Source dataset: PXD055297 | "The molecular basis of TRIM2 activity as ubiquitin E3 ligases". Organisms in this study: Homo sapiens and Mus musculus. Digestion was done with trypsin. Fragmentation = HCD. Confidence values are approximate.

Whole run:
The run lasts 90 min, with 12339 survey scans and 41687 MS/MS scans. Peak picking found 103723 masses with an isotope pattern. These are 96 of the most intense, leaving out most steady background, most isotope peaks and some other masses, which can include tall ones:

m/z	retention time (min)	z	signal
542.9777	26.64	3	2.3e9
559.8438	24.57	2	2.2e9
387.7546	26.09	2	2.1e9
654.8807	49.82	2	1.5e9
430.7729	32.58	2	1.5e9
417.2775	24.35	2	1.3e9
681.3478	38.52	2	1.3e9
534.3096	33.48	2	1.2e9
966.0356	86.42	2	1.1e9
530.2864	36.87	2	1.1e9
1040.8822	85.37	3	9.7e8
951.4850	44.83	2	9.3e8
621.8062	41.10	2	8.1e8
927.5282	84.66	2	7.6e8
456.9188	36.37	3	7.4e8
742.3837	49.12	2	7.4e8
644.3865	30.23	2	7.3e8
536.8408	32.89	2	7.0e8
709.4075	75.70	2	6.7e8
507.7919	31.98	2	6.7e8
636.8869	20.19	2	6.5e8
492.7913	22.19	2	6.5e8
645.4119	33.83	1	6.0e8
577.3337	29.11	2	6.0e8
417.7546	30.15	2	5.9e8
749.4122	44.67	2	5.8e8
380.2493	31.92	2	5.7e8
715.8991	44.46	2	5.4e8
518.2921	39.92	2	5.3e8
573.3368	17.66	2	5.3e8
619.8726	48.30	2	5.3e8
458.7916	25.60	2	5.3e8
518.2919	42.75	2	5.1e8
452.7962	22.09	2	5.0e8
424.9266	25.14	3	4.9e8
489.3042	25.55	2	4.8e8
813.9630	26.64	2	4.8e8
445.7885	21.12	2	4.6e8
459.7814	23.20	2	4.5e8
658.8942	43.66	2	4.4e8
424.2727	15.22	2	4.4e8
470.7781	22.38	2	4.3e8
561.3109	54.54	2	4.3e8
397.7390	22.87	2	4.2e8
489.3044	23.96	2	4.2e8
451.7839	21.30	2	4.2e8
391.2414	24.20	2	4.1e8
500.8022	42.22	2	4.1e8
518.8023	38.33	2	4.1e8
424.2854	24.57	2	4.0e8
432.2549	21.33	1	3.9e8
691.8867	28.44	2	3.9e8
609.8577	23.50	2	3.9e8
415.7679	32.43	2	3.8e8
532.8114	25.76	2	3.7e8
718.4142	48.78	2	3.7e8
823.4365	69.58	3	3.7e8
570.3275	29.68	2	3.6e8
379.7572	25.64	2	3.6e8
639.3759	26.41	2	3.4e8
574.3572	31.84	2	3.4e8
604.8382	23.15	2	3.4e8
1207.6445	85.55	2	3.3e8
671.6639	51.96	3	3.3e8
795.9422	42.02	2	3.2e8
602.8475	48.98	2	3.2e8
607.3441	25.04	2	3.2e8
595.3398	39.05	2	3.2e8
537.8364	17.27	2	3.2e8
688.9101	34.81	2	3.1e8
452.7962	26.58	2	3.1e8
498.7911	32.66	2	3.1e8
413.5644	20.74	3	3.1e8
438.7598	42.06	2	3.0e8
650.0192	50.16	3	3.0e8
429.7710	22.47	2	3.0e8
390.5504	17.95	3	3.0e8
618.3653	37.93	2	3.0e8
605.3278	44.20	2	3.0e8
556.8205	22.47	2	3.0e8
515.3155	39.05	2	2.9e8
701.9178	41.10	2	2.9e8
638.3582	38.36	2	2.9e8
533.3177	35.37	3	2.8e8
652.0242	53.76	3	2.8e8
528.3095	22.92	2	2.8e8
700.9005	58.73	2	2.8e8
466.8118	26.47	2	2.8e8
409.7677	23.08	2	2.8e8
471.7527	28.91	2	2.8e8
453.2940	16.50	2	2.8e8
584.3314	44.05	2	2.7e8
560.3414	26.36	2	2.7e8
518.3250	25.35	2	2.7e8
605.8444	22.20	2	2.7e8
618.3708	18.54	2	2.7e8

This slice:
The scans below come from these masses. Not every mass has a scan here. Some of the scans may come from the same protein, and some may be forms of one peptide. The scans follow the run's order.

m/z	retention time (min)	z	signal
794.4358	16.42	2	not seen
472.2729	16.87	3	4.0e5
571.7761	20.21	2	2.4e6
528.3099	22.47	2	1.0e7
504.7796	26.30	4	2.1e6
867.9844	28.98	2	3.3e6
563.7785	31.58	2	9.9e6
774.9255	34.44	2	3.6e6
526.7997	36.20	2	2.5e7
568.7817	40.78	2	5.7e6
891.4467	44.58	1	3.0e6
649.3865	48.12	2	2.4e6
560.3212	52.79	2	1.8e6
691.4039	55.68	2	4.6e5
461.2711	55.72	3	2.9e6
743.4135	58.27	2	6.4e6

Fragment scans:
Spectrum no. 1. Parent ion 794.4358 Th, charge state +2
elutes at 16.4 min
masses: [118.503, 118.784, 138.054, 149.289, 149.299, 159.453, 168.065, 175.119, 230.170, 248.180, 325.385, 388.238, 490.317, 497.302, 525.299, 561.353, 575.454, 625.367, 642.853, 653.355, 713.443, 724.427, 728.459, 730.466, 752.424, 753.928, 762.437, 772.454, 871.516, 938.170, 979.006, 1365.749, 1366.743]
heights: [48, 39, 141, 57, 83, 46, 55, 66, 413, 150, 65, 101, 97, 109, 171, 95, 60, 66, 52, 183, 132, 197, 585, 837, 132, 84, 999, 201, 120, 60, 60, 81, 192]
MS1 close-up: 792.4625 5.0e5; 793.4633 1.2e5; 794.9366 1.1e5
Assignments: 230.170 = whole tag, 388.238 = b2, 490.317 = y2, 497.302 = a3, 525.299 = b3, 561.353 = y3, 653.355 = b4, 724.427 = a5, 752.424 = b5, 762.437 = precursor-CH4SO^2, 772.454 = y5-CH4SO, 871.516 = y6-CH4SO
Call: (+229.16)-GTHQVM(+15.99)QANK(+229.16)
Probability: 90%
Source protein: Low-density lipoprotein receptor-related protein 2 (Lrp2, A2ARV4)

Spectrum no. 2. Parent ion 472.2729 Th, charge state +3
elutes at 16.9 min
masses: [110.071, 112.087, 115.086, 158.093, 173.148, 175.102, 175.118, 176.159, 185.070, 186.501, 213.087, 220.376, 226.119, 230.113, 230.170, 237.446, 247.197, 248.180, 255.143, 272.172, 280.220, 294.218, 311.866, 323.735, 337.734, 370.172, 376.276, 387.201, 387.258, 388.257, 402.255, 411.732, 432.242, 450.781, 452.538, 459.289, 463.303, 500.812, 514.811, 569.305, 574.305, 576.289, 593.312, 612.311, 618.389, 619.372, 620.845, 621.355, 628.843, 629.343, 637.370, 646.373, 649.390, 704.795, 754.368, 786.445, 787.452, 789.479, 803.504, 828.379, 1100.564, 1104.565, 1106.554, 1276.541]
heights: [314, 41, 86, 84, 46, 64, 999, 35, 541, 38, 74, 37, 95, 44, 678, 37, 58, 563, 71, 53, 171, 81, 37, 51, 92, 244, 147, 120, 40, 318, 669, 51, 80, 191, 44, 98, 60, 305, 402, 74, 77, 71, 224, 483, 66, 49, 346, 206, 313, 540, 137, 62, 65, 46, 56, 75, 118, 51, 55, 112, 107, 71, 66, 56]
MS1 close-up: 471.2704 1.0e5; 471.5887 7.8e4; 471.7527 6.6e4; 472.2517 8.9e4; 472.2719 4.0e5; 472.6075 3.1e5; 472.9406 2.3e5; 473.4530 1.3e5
Assignments: 112.087 = imm(R-NH3), 158.093 = y1-NH3, 175.118 = y1, 230.170 = whole tag, 294.218 = b1^2, 337.734 = b2^2, 370.172 = y3-NH3, 387.201 = y3, 402.255 = b3^2, 450.781 = b4^2, 514.811 = b5^2, 612.311 = y5, 620.845 = b7^2, 803.504 = b3, 828.379 = y7
Call: (+229.16)-K(+229.16)SEPQPDR
Probability: 95%
Source protein: Proliferation marker protein Ki-67 (Mki67, E9PVX6)

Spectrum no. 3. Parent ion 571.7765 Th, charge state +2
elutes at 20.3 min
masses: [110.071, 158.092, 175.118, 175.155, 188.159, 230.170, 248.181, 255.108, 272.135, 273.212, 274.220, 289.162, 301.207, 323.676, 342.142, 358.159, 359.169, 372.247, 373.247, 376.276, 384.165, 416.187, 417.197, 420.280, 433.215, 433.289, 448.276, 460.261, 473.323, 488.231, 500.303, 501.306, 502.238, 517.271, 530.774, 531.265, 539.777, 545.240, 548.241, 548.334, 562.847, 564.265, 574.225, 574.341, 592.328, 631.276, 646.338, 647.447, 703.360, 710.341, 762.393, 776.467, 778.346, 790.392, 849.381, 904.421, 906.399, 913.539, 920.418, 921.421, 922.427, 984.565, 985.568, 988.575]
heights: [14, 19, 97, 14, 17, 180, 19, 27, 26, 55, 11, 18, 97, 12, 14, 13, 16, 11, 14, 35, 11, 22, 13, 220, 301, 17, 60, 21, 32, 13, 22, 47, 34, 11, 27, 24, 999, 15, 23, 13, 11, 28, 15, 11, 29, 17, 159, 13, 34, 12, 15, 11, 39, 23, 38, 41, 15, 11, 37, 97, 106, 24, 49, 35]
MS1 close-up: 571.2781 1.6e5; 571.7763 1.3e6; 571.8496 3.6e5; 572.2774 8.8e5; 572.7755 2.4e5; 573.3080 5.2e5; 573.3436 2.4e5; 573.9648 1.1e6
Assignments: 158.092 = y1-NH3, 175.118 = y1, 230.170 = whole tag, 272.135 = y2-NH3, 273.212 = a1, 289.162 = y2, 301.207 = b1, 359.169 = y3-NH3, 416.187 = y4-NH3, 420.280 = a2, 433.215 = y4, 448.276 = b2, 539.777 = precursor-CH4SO^2, 548.241 = y5, 631.276 = y6-CH4SO, 646.338 = b4-CH4SO, 703.360 = b5-CH4SO, 710.341 = b4, 778.346 = y7-CH4SO, 790.392 = b6-CH4SO
Call: (+229.16)-AFM(+15.99)DGSNR
Probability: 99%
Source protein: Low-density lipoprotein receptor-related protein 2 (Lrp2, A2ARV4)

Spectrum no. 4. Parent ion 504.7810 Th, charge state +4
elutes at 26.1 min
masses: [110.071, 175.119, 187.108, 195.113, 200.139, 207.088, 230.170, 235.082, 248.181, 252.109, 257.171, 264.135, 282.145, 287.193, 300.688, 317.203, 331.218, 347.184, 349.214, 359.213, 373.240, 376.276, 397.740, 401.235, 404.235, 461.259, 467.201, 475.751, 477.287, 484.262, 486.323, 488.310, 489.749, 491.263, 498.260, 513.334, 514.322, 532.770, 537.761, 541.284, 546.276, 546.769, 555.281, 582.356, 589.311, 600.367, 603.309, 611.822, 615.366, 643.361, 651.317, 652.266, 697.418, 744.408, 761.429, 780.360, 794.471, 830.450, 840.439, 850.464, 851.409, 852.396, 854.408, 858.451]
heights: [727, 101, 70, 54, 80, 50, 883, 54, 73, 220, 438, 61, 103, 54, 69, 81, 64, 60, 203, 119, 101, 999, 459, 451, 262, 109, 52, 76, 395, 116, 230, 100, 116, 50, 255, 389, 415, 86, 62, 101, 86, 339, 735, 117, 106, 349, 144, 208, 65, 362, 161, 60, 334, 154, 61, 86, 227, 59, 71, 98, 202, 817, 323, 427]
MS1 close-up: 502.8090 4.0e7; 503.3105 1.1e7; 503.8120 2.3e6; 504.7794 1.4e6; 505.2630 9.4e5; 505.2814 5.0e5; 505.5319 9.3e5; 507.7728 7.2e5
Assignments: 110.071 = imm(H), 195.113 = PP internal, 230.170 = whole tag, 252.109 = NH internal, 257.171 = y2^2, 264.135 = PPS-H2O internal, 282.145 = PPS internal, 287.193 = b1, 300.688 = y3^2, 349.214 = y4^2, 373.240 = a2, 376.276 = y1, 397.740 = y5^2, 401.235 = b2, 467.201 = TNHN internal, 486.323 = a3, 489.749 = b7-NH3^2, 498.260 = b7^2, 513.334 = y2, 514.322 = b3, 546.276 = b8-H2O^2, 546.769 = b8-NH3^2, 555.281 = b8^2, 582.356 = y3-H2O, 600.367 = y3, 603.309 = b9-NH3^2, 611.822 = b9^2, 615.366 = a4, 643.361 = b4, 697.418 = y4, 744.408 = b5, 794.471 = y5, 840.439 = b6-H2O, 858.451 = b6
Call: (+229.16)-GNIETNHNLPPSHK(+229.16)
Probability: 99%
Source protein: Isocitrate dehydrogenase [NAD] subunit gamma 1, mitochondrial (Idh3g, P70404)

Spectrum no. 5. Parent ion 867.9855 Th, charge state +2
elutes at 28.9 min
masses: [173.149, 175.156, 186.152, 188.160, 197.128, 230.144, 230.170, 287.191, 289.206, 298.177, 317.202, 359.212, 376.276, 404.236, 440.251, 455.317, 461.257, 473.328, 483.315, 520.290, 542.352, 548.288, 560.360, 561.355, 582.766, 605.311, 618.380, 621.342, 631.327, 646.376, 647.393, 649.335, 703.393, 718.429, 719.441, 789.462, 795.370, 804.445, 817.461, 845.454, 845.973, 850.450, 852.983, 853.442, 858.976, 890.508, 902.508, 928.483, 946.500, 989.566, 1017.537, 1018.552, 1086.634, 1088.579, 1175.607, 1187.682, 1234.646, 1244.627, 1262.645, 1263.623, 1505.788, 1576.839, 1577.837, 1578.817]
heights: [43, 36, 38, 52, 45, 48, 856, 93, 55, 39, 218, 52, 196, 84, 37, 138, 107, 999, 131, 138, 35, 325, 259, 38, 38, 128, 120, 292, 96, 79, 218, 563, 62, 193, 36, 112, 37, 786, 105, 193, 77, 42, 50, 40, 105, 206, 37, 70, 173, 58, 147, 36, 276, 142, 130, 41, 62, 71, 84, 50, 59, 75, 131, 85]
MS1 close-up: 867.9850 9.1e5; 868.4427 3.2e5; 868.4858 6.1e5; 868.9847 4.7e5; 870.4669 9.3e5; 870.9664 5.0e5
Assignments: 197.128 = PV internal, 230.170 = whole tag, 289.206 = a1, 298.177 = TPV internal, 317.202 = b1, 376.276 = y1, 404.236 = b2, 440.251 = PVTAA internal, 455.317 = y2-H2O, 461.257 = b3, 473.328 = y2, 520.290 = a4, 542.352 = y3-H2O, 548.288 = b4, 560.360 = y3, 621.342 = a5, 631.327 = b5-H2O, 647.393 = y4, 649.335 = b5, 718.429 = y5, 789.462 = y6, 817.461 = a7, 845.454 = b7, 858.976 = precursor-H2O^2, 890.508 = y7, 928.483 = b8-H2O, 946.500 = b8, 1017.537 = b9, 1086.634 = y9, 1088.579 = b10, 1175.607 = b11, 1187.682 = y10, 1234.646 = a12, 1244.627 = b12-H2O, 1262.645 = b12
Call: (+229.16)-SSGSTPVTAASSPK(+229.16)
Probability: 99%
Source protein: Proliferation marker protein Ki-67 (Mki67, E9PVX6)

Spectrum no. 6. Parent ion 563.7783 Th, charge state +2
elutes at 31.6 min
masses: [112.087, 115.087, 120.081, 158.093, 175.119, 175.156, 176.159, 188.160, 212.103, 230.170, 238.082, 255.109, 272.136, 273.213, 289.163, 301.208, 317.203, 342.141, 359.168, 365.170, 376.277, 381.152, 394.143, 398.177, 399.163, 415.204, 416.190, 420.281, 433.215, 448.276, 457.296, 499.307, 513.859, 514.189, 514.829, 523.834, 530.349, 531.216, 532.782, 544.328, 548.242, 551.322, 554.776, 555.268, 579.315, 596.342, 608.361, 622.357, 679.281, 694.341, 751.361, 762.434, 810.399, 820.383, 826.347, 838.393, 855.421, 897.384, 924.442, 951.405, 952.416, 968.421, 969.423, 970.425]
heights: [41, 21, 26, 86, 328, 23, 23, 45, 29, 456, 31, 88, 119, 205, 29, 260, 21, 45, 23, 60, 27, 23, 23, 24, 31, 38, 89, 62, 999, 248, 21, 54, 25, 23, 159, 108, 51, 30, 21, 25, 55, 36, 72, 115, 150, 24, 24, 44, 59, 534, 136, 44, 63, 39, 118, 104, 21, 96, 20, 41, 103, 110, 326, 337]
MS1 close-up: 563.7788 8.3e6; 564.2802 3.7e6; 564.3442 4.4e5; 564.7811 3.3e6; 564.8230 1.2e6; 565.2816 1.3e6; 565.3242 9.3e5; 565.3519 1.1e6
Compared with scan 3, the neutral mass is about 16.00 Da lighter. Recurring here: scan 3's b1, b2, y1, y2, y4 and y5. Moved by the same mass: that scan's b4 to 694.341.
Assignments: 112.087 = imm(R-NH3), 120.081 = imm(F), 158.093 = y1-NH3, 175.119 = y1, 230.170 = whole tag, 272.136 = y2-NH3, 273.213 = a1, 289.163 = y2, 301.208 = b1, 359.168 = y3-NH3, 394.143 = FMD internal, 415.204 = y4-H2O, 416.190 = y4-NH3, 420.281 = a2, 433.215 = y4, 448.276 = b2, 531.216 = y5-NH3, 548.242 = y5, 551.322 = a3, 554.776 = precursor-H2O^2, 555.268 = precursor-NH3^2, 579.315 = b3, 679.281 = y6, 694.341 = b4, 751.361 = b5, 810.399 = a6, 820.383 = b6-H2O, 826.347 = y7, 838.393 = b6
Call: (+229.16)-AFMDGSNR
Probability: 99%
Source protein: Low-density lipoprotein receptor-related protein 2 (Lrp2, A2ARV4)

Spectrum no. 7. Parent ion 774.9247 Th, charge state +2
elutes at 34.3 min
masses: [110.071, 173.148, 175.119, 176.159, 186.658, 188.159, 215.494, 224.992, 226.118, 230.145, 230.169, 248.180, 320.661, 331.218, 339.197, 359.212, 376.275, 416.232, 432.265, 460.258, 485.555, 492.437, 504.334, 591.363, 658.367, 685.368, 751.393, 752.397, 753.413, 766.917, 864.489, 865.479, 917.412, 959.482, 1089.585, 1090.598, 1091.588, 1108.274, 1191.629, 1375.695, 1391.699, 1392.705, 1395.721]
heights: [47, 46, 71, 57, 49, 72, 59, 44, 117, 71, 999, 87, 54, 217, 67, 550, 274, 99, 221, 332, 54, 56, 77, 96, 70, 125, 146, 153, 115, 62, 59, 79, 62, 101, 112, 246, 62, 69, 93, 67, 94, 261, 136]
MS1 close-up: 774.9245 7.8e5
Assignments: 230.169 = whole tag, 331.218 = a1, 359.212 = b1, 376.275 = y1, 432.265 = a2, 460.258 = b2, 504.334 = y2, 591.363 = y3, 685.368 = b4, 751.393 = y4, 1089.585 = y7
Call: (+229.16)-ETPQLC(+57.02)SQK(+229.16)
Probability: 99%
Source protein: Low-density lipoprotein receptor-related protein 2 (Lrp2, A2ARV4)

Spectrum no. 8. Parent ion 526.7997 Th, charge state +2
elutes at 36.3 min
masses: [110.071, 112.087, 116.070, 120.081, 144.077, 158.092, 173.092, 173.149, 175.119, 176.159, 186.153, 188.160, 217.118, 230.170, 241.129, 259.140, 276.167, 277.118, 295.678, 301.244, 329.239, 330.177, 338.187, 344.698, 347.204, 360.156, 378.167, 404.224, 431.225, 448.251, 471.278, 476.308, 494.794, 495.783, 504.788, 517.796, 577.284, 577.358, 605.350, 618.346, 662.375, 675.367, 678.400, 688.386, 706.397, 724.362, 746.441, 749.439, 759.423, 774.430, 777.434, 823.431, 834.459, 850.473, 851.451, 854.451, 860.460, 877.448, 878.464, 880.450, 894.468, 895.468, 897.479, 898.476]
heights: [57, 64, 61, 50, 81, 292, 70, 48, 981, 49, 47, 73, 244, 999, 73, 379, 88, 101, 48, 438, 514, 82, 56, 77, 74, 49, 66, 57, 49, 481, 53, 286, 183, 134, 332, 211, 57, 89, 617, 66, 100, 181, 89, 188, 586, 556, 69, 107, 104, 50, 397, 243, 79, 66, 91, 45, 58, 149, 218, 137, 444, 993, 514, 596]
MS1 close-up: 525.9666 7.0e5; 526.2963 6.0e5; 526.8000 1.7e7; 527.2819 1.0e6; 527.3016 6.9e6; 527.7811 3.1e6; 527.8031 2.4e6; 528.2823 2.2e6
Assignments: 112.087 = imm(R-NH3), 120.081 = imm(F), 158.092 = y1-NH3, 173.092 = TA internal, 175.119 = y1, 230.170 = whole tag, 259.140 = y2-NH3, 276.167 = y2, 277.118 = FE internal, 301.244 = a1, 329.239 = b1, 330.177 = y3-NH3, 347.204 = y3, 360.156 = FET-H2O internal, 378.167 = FET internal, 431.225 = y4-NH3, 448.251 = y4, 476.308 = b2, 517.796 = precursor-H2O^2, 577.358 = a3, 605.350 = b3, 678.400 = a4, 688.386 = b4-H2O, 706.397 = b4, 724.362 = y6, 749.439 = a5, 759.423 = b5-H2O, 777.434 = b5
Call: (+229.16)-VFETATR
Probability: 99%
Source protein: Isocitrate dehydrogenase [NAD] subunit gamma 1, mitochondrial (Idh3g, P70404) (or a close relative)

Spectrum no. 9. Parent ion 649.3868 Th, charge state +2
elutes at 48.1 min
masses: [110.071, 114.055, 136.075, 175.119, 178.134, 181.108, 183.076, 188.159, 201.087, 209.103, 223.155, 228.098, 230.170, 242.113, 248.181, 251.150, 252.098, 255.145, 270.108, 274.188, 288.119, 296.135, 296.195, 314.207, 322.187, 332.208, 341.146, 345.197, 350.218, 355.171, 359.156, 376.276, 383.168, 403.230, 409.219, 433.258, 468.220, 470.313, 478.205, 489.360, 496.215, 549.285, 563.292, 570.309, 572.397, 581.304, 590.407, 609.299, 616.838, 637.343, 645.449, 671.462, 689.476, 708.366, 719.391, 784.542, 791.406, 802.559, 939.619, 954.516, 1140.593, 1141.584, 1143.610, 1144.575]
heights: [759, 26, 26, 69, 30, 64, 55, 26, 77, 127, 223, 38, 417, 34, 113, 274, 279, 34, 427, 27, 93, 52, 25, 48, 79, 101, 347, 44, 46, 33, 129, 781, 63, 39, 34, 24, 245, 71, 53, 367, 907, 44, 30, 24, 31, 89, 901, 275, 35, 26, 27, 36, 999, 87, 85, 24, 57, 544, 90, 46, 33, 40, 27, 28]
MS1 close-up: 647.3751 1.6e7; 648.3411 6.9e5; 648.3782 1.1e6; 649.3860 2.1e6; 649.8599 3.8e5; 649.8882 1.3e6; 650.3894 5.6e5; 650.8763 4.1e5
Assignments: 110.071 = imm(H), 114.055 = b1, 181.108 = AH-CO internal, 183.076 = b2-H2O, 201.087 = b2, 209.103 = AH internal, 223.155 = HL-CO internal, 230.170 = whole tag, 251.150 = HL internal, 270.108 = b3-H2O, 288.119 = b3, 296.135 = SAH internal, 296.195 = LVT-H2O internal, 314.207 = LVT internal, 322.187 = AHL internal, 341.146 = b4-H2O, 350.218 = HLV internal, 359.156 = b4, 376.276 = y1, 383.168 = SSAH internal, 409.219 = SAHL internal, 468.220 = a5, 470.313 = y6^2, 478.205 = b5-H2O, 489.360 = y2, 496.215 = b5, 572.397 = y3-H2O, 581.304 = a6, 590.407 = y3, 609.299 = b6, 671.462 = y4-H2O, 689.476 = y4, 708.366 = b7, 784.542 = y5-H2O, 791.406 = b8-H2O, 802.559 = y5, 939.619 = y6
Call: (+42.01)-ASSAHLVTIK(+229.16)
Probability: 99%
Source protein: Proliferation marker protein Ki-67 (Mki67, E9PVX6)

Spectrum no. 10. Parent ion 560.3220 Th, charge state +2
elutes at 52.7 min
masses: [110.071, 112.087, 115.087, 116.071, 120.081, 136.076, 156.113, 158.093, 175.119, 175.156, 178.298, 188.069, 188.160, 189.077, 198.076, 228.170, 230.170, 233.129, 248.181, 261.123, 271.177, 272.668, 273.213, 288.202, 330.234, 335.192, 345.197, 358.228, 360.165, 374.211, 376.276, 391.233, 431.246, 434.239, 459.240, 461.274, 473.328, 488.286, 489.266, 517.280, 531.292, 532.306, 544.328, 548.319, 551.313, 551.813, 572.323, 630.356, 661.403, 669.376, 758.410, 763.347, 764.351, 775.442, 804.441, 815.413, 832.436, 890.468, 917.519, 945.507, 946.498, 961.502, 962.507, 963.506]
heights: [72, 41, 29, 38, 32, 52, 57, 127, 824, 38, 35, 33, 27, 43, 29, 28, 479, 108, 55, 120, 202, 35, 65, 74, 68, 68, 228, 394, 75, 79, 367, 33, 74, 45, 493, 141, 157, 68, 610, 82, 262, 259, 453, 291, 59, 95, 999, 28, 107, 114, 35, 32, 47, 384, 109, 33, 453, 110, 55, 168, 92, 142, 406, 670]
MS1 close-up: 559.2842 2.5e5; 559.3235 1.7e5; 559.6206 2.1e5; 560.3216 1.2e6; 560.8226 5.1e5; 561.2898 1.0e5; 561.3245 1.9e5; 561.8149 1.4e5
Assignments: 112.087 = imm(R-NH3), 136.076 = imm(Y), 158.093 = y1-NH3, 175.119 = y1, 230.170 = whole tag, 233.129 = PY-CO internal, 261.123 = PY internal, 271.177 = y2-NH3, 288.202 = y2, 345.197 = b1, 431.246 = a2, 434.239 = y3-NH3, 459.240 = b2, 531.292 = y4-NH3, 544.328 = a3, 548.319 = y4, 551.313 = precursor-H2O^2, 551.813 = precursor-NH3^2, 572.323 = b3, 661.403 = y5, 669.376 = b4, 775.442 = y6, 804.441 = a5, 815.413 = b5-NH3, 832.436 = b5
Call: (+229.16)-DNIPYLR
Probability: 99%
Source protein: Low-density lipoprotein receptor-related protein 2 (Lrp2, A2ARV4)

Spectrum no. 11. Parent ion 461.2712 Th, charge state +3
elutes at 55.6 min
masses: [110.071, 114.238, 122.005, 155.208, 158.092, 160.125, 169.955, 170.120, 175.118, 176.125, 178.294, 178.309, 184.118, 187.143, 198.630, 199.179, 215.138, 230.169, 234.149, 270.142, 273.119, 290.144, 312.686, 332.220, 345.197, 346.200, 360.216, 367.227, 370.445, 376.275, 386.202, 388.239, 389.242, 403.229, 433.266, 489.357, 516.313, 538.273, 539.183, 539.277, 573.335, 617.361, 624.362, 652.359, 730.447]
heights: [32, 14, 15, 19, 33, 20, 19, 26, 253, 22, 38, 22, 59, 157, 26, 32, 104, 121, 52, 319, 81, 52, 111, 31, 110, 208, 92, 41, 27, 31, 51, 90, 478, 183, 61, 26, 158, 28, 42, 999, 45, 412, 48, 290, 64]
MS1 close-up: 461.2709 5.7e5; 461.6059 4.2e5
Assignments: 110.071 = imm(H), 158.092 = y1-NH3, 175.118 = y1, 184.118 = b1^2, 187.143 = IT-CO internal, 215.138 = IT internal, 230.169 = whole tag, 270.142 = b3^2, 273.119 = y2-NH3, 290.144 = y2, 367.227 = b1, 386.202 = y3-NH3, 403.229 = y3, 516.313 = y4, 539.277 = b3, 617.361 = y5, 624.362 = a4, 652.359 = b4, 730.447 = y6
Call: (+229.16)-HGDIITIIDR
Probability: 99%
Source protein: Proliferation marker protein Ki-67 (Mki67, E9PVX6)

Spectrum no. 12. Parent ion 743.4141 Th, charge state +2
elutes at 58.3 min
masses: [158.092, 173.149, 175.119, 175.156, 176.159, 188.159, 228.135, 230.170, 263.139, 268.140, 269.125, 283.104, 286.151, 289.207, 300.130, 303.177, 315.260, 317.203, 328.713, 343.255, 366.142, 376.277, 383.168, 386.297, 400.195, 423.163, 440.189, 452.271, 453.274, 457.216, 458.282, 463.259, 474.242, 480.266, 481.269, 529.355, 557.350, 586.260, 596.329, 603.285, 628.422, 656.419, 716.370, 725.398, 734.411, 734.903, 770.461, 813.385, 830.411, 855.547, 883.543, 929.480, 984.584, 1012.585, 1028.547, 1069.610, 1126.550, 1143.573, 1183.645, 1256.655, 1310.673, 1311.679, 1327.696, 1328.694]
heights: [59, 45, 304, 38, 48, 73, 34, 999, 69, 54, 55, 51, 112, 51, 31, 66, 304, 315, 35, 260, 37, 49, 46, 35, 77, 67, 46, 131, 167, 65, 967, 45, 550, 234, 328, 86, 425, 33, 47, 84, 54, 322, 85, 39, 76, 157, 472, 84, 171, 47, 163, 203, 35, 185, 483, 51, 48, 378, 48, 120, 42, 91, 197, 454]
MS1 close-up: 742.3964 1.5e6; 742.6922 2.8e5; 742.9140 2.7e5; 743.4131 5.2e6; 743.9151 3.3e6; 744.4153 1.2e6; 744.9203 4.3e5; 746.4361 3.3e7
Assignments: 158.092 = y1-NH3, 175.119 = y1, 228.135 = NL internal, 230.170 = whole tag, 286.151 = y2-NH3, 300.130 = GNQ internal, 303.177 = y2, 315.260 = a1, 343.255 = b1, 400.195 = y3-NH3, 457.216 = y4-NH3, 458.282 = b2, 474.242 = y4, 529.355 = a3, 557.350 = b3, 586.260 = y5-NH3, 603.285 = y5, 628.422 = a4, 656.419 = b4, 716.370 = y6, 734.411 = precursor-H2O^2, 734.903 = precursor-NH3^2, 770.461 = b5, 813.385 = y7-NH3, 830.411 = y7, 855.547 = a6, 883.543 = b6, 929.480 = y8, 1012.585 = b7, 1028.547 = y9, 1069.610 = b8, 1126.550 = y10-NH3, 1143.573 = y10, 1183.645 = b9
Call: (+229.16)-IDVVNLEGNQR
Probability: 99%
Source protein: Low-density lipoprotein receptor-related protein 2 (Lrp2, A2ARV4)

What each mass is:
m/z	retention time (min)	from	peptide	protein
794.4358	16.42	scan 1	(+229.16)-GTHQVM(+15.99)QANK(+229.16)	Lrp2
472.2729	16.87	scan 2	(+229.16)-K(+229.16)SEPQPDR	Mki67
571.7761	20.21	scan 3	(+229.16)-AFM(+15.99)DGSNR	Lrp2
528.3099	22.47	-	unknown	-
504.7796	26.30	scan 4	(+229.16)-GNIETNHNLPPSHK(+229.16)	Idh3g
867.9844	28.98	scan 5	(+229.16)-SSGSTPVTAASSPK(+229.16)	Mki67
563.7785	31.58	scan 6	(+229.16)-AFMDGSNR	Lrp2
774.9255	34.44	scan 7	(+229.16)-ETPQLC(+57.02)SQK(+229.16)	Lrp2
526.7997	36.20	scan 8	(+229.16)-VFETATR	Idh3g (or a close relative)
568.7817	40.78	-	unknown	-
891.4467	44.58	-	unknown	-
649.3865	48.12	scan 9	(+42.01)-ASSAHLVTIK(+229.16)	Mki67
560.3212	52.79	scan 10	(+229.16)-DNIPYLR	Lrp2
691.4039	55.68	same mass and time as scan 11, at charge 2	(+229.16)-HGDIITIIDR	Mki67
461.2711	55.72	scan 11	(+229.16)-HGDIITIIDR	Mki67
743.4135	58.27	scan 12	(+229.16)-IDVVNLEGNQR	Lrp2

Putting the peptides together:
- Scans 1, 3, 6, 7, 10 and 12: 5 peptides of Low-density lipoprotein receptor-related protein 2 (Lrp2, A2ARV4). These scans cover residues 490-500, 540-547, 1662-1671, 2000-2006 and 3160-3168 of its 4660 residues.
- Scans 2, 5, 9 and 11: 4 peptides of Proliferation marker protein Ki-67 (Mki67, E9PVX6). These scans cover residues 2-11, 84-93, 249-256 and 276-289 of its 3177 residues.
- Scans 4 and 8: 2 peptides of Isocitrate dehydrogenase [NAD] subunit gamma 1, mitochondrial (Idh3g, P70404). These scans cover residues 116-129 and 305-311 of its 393 residues. 1 of the peptides could also come from a close relative.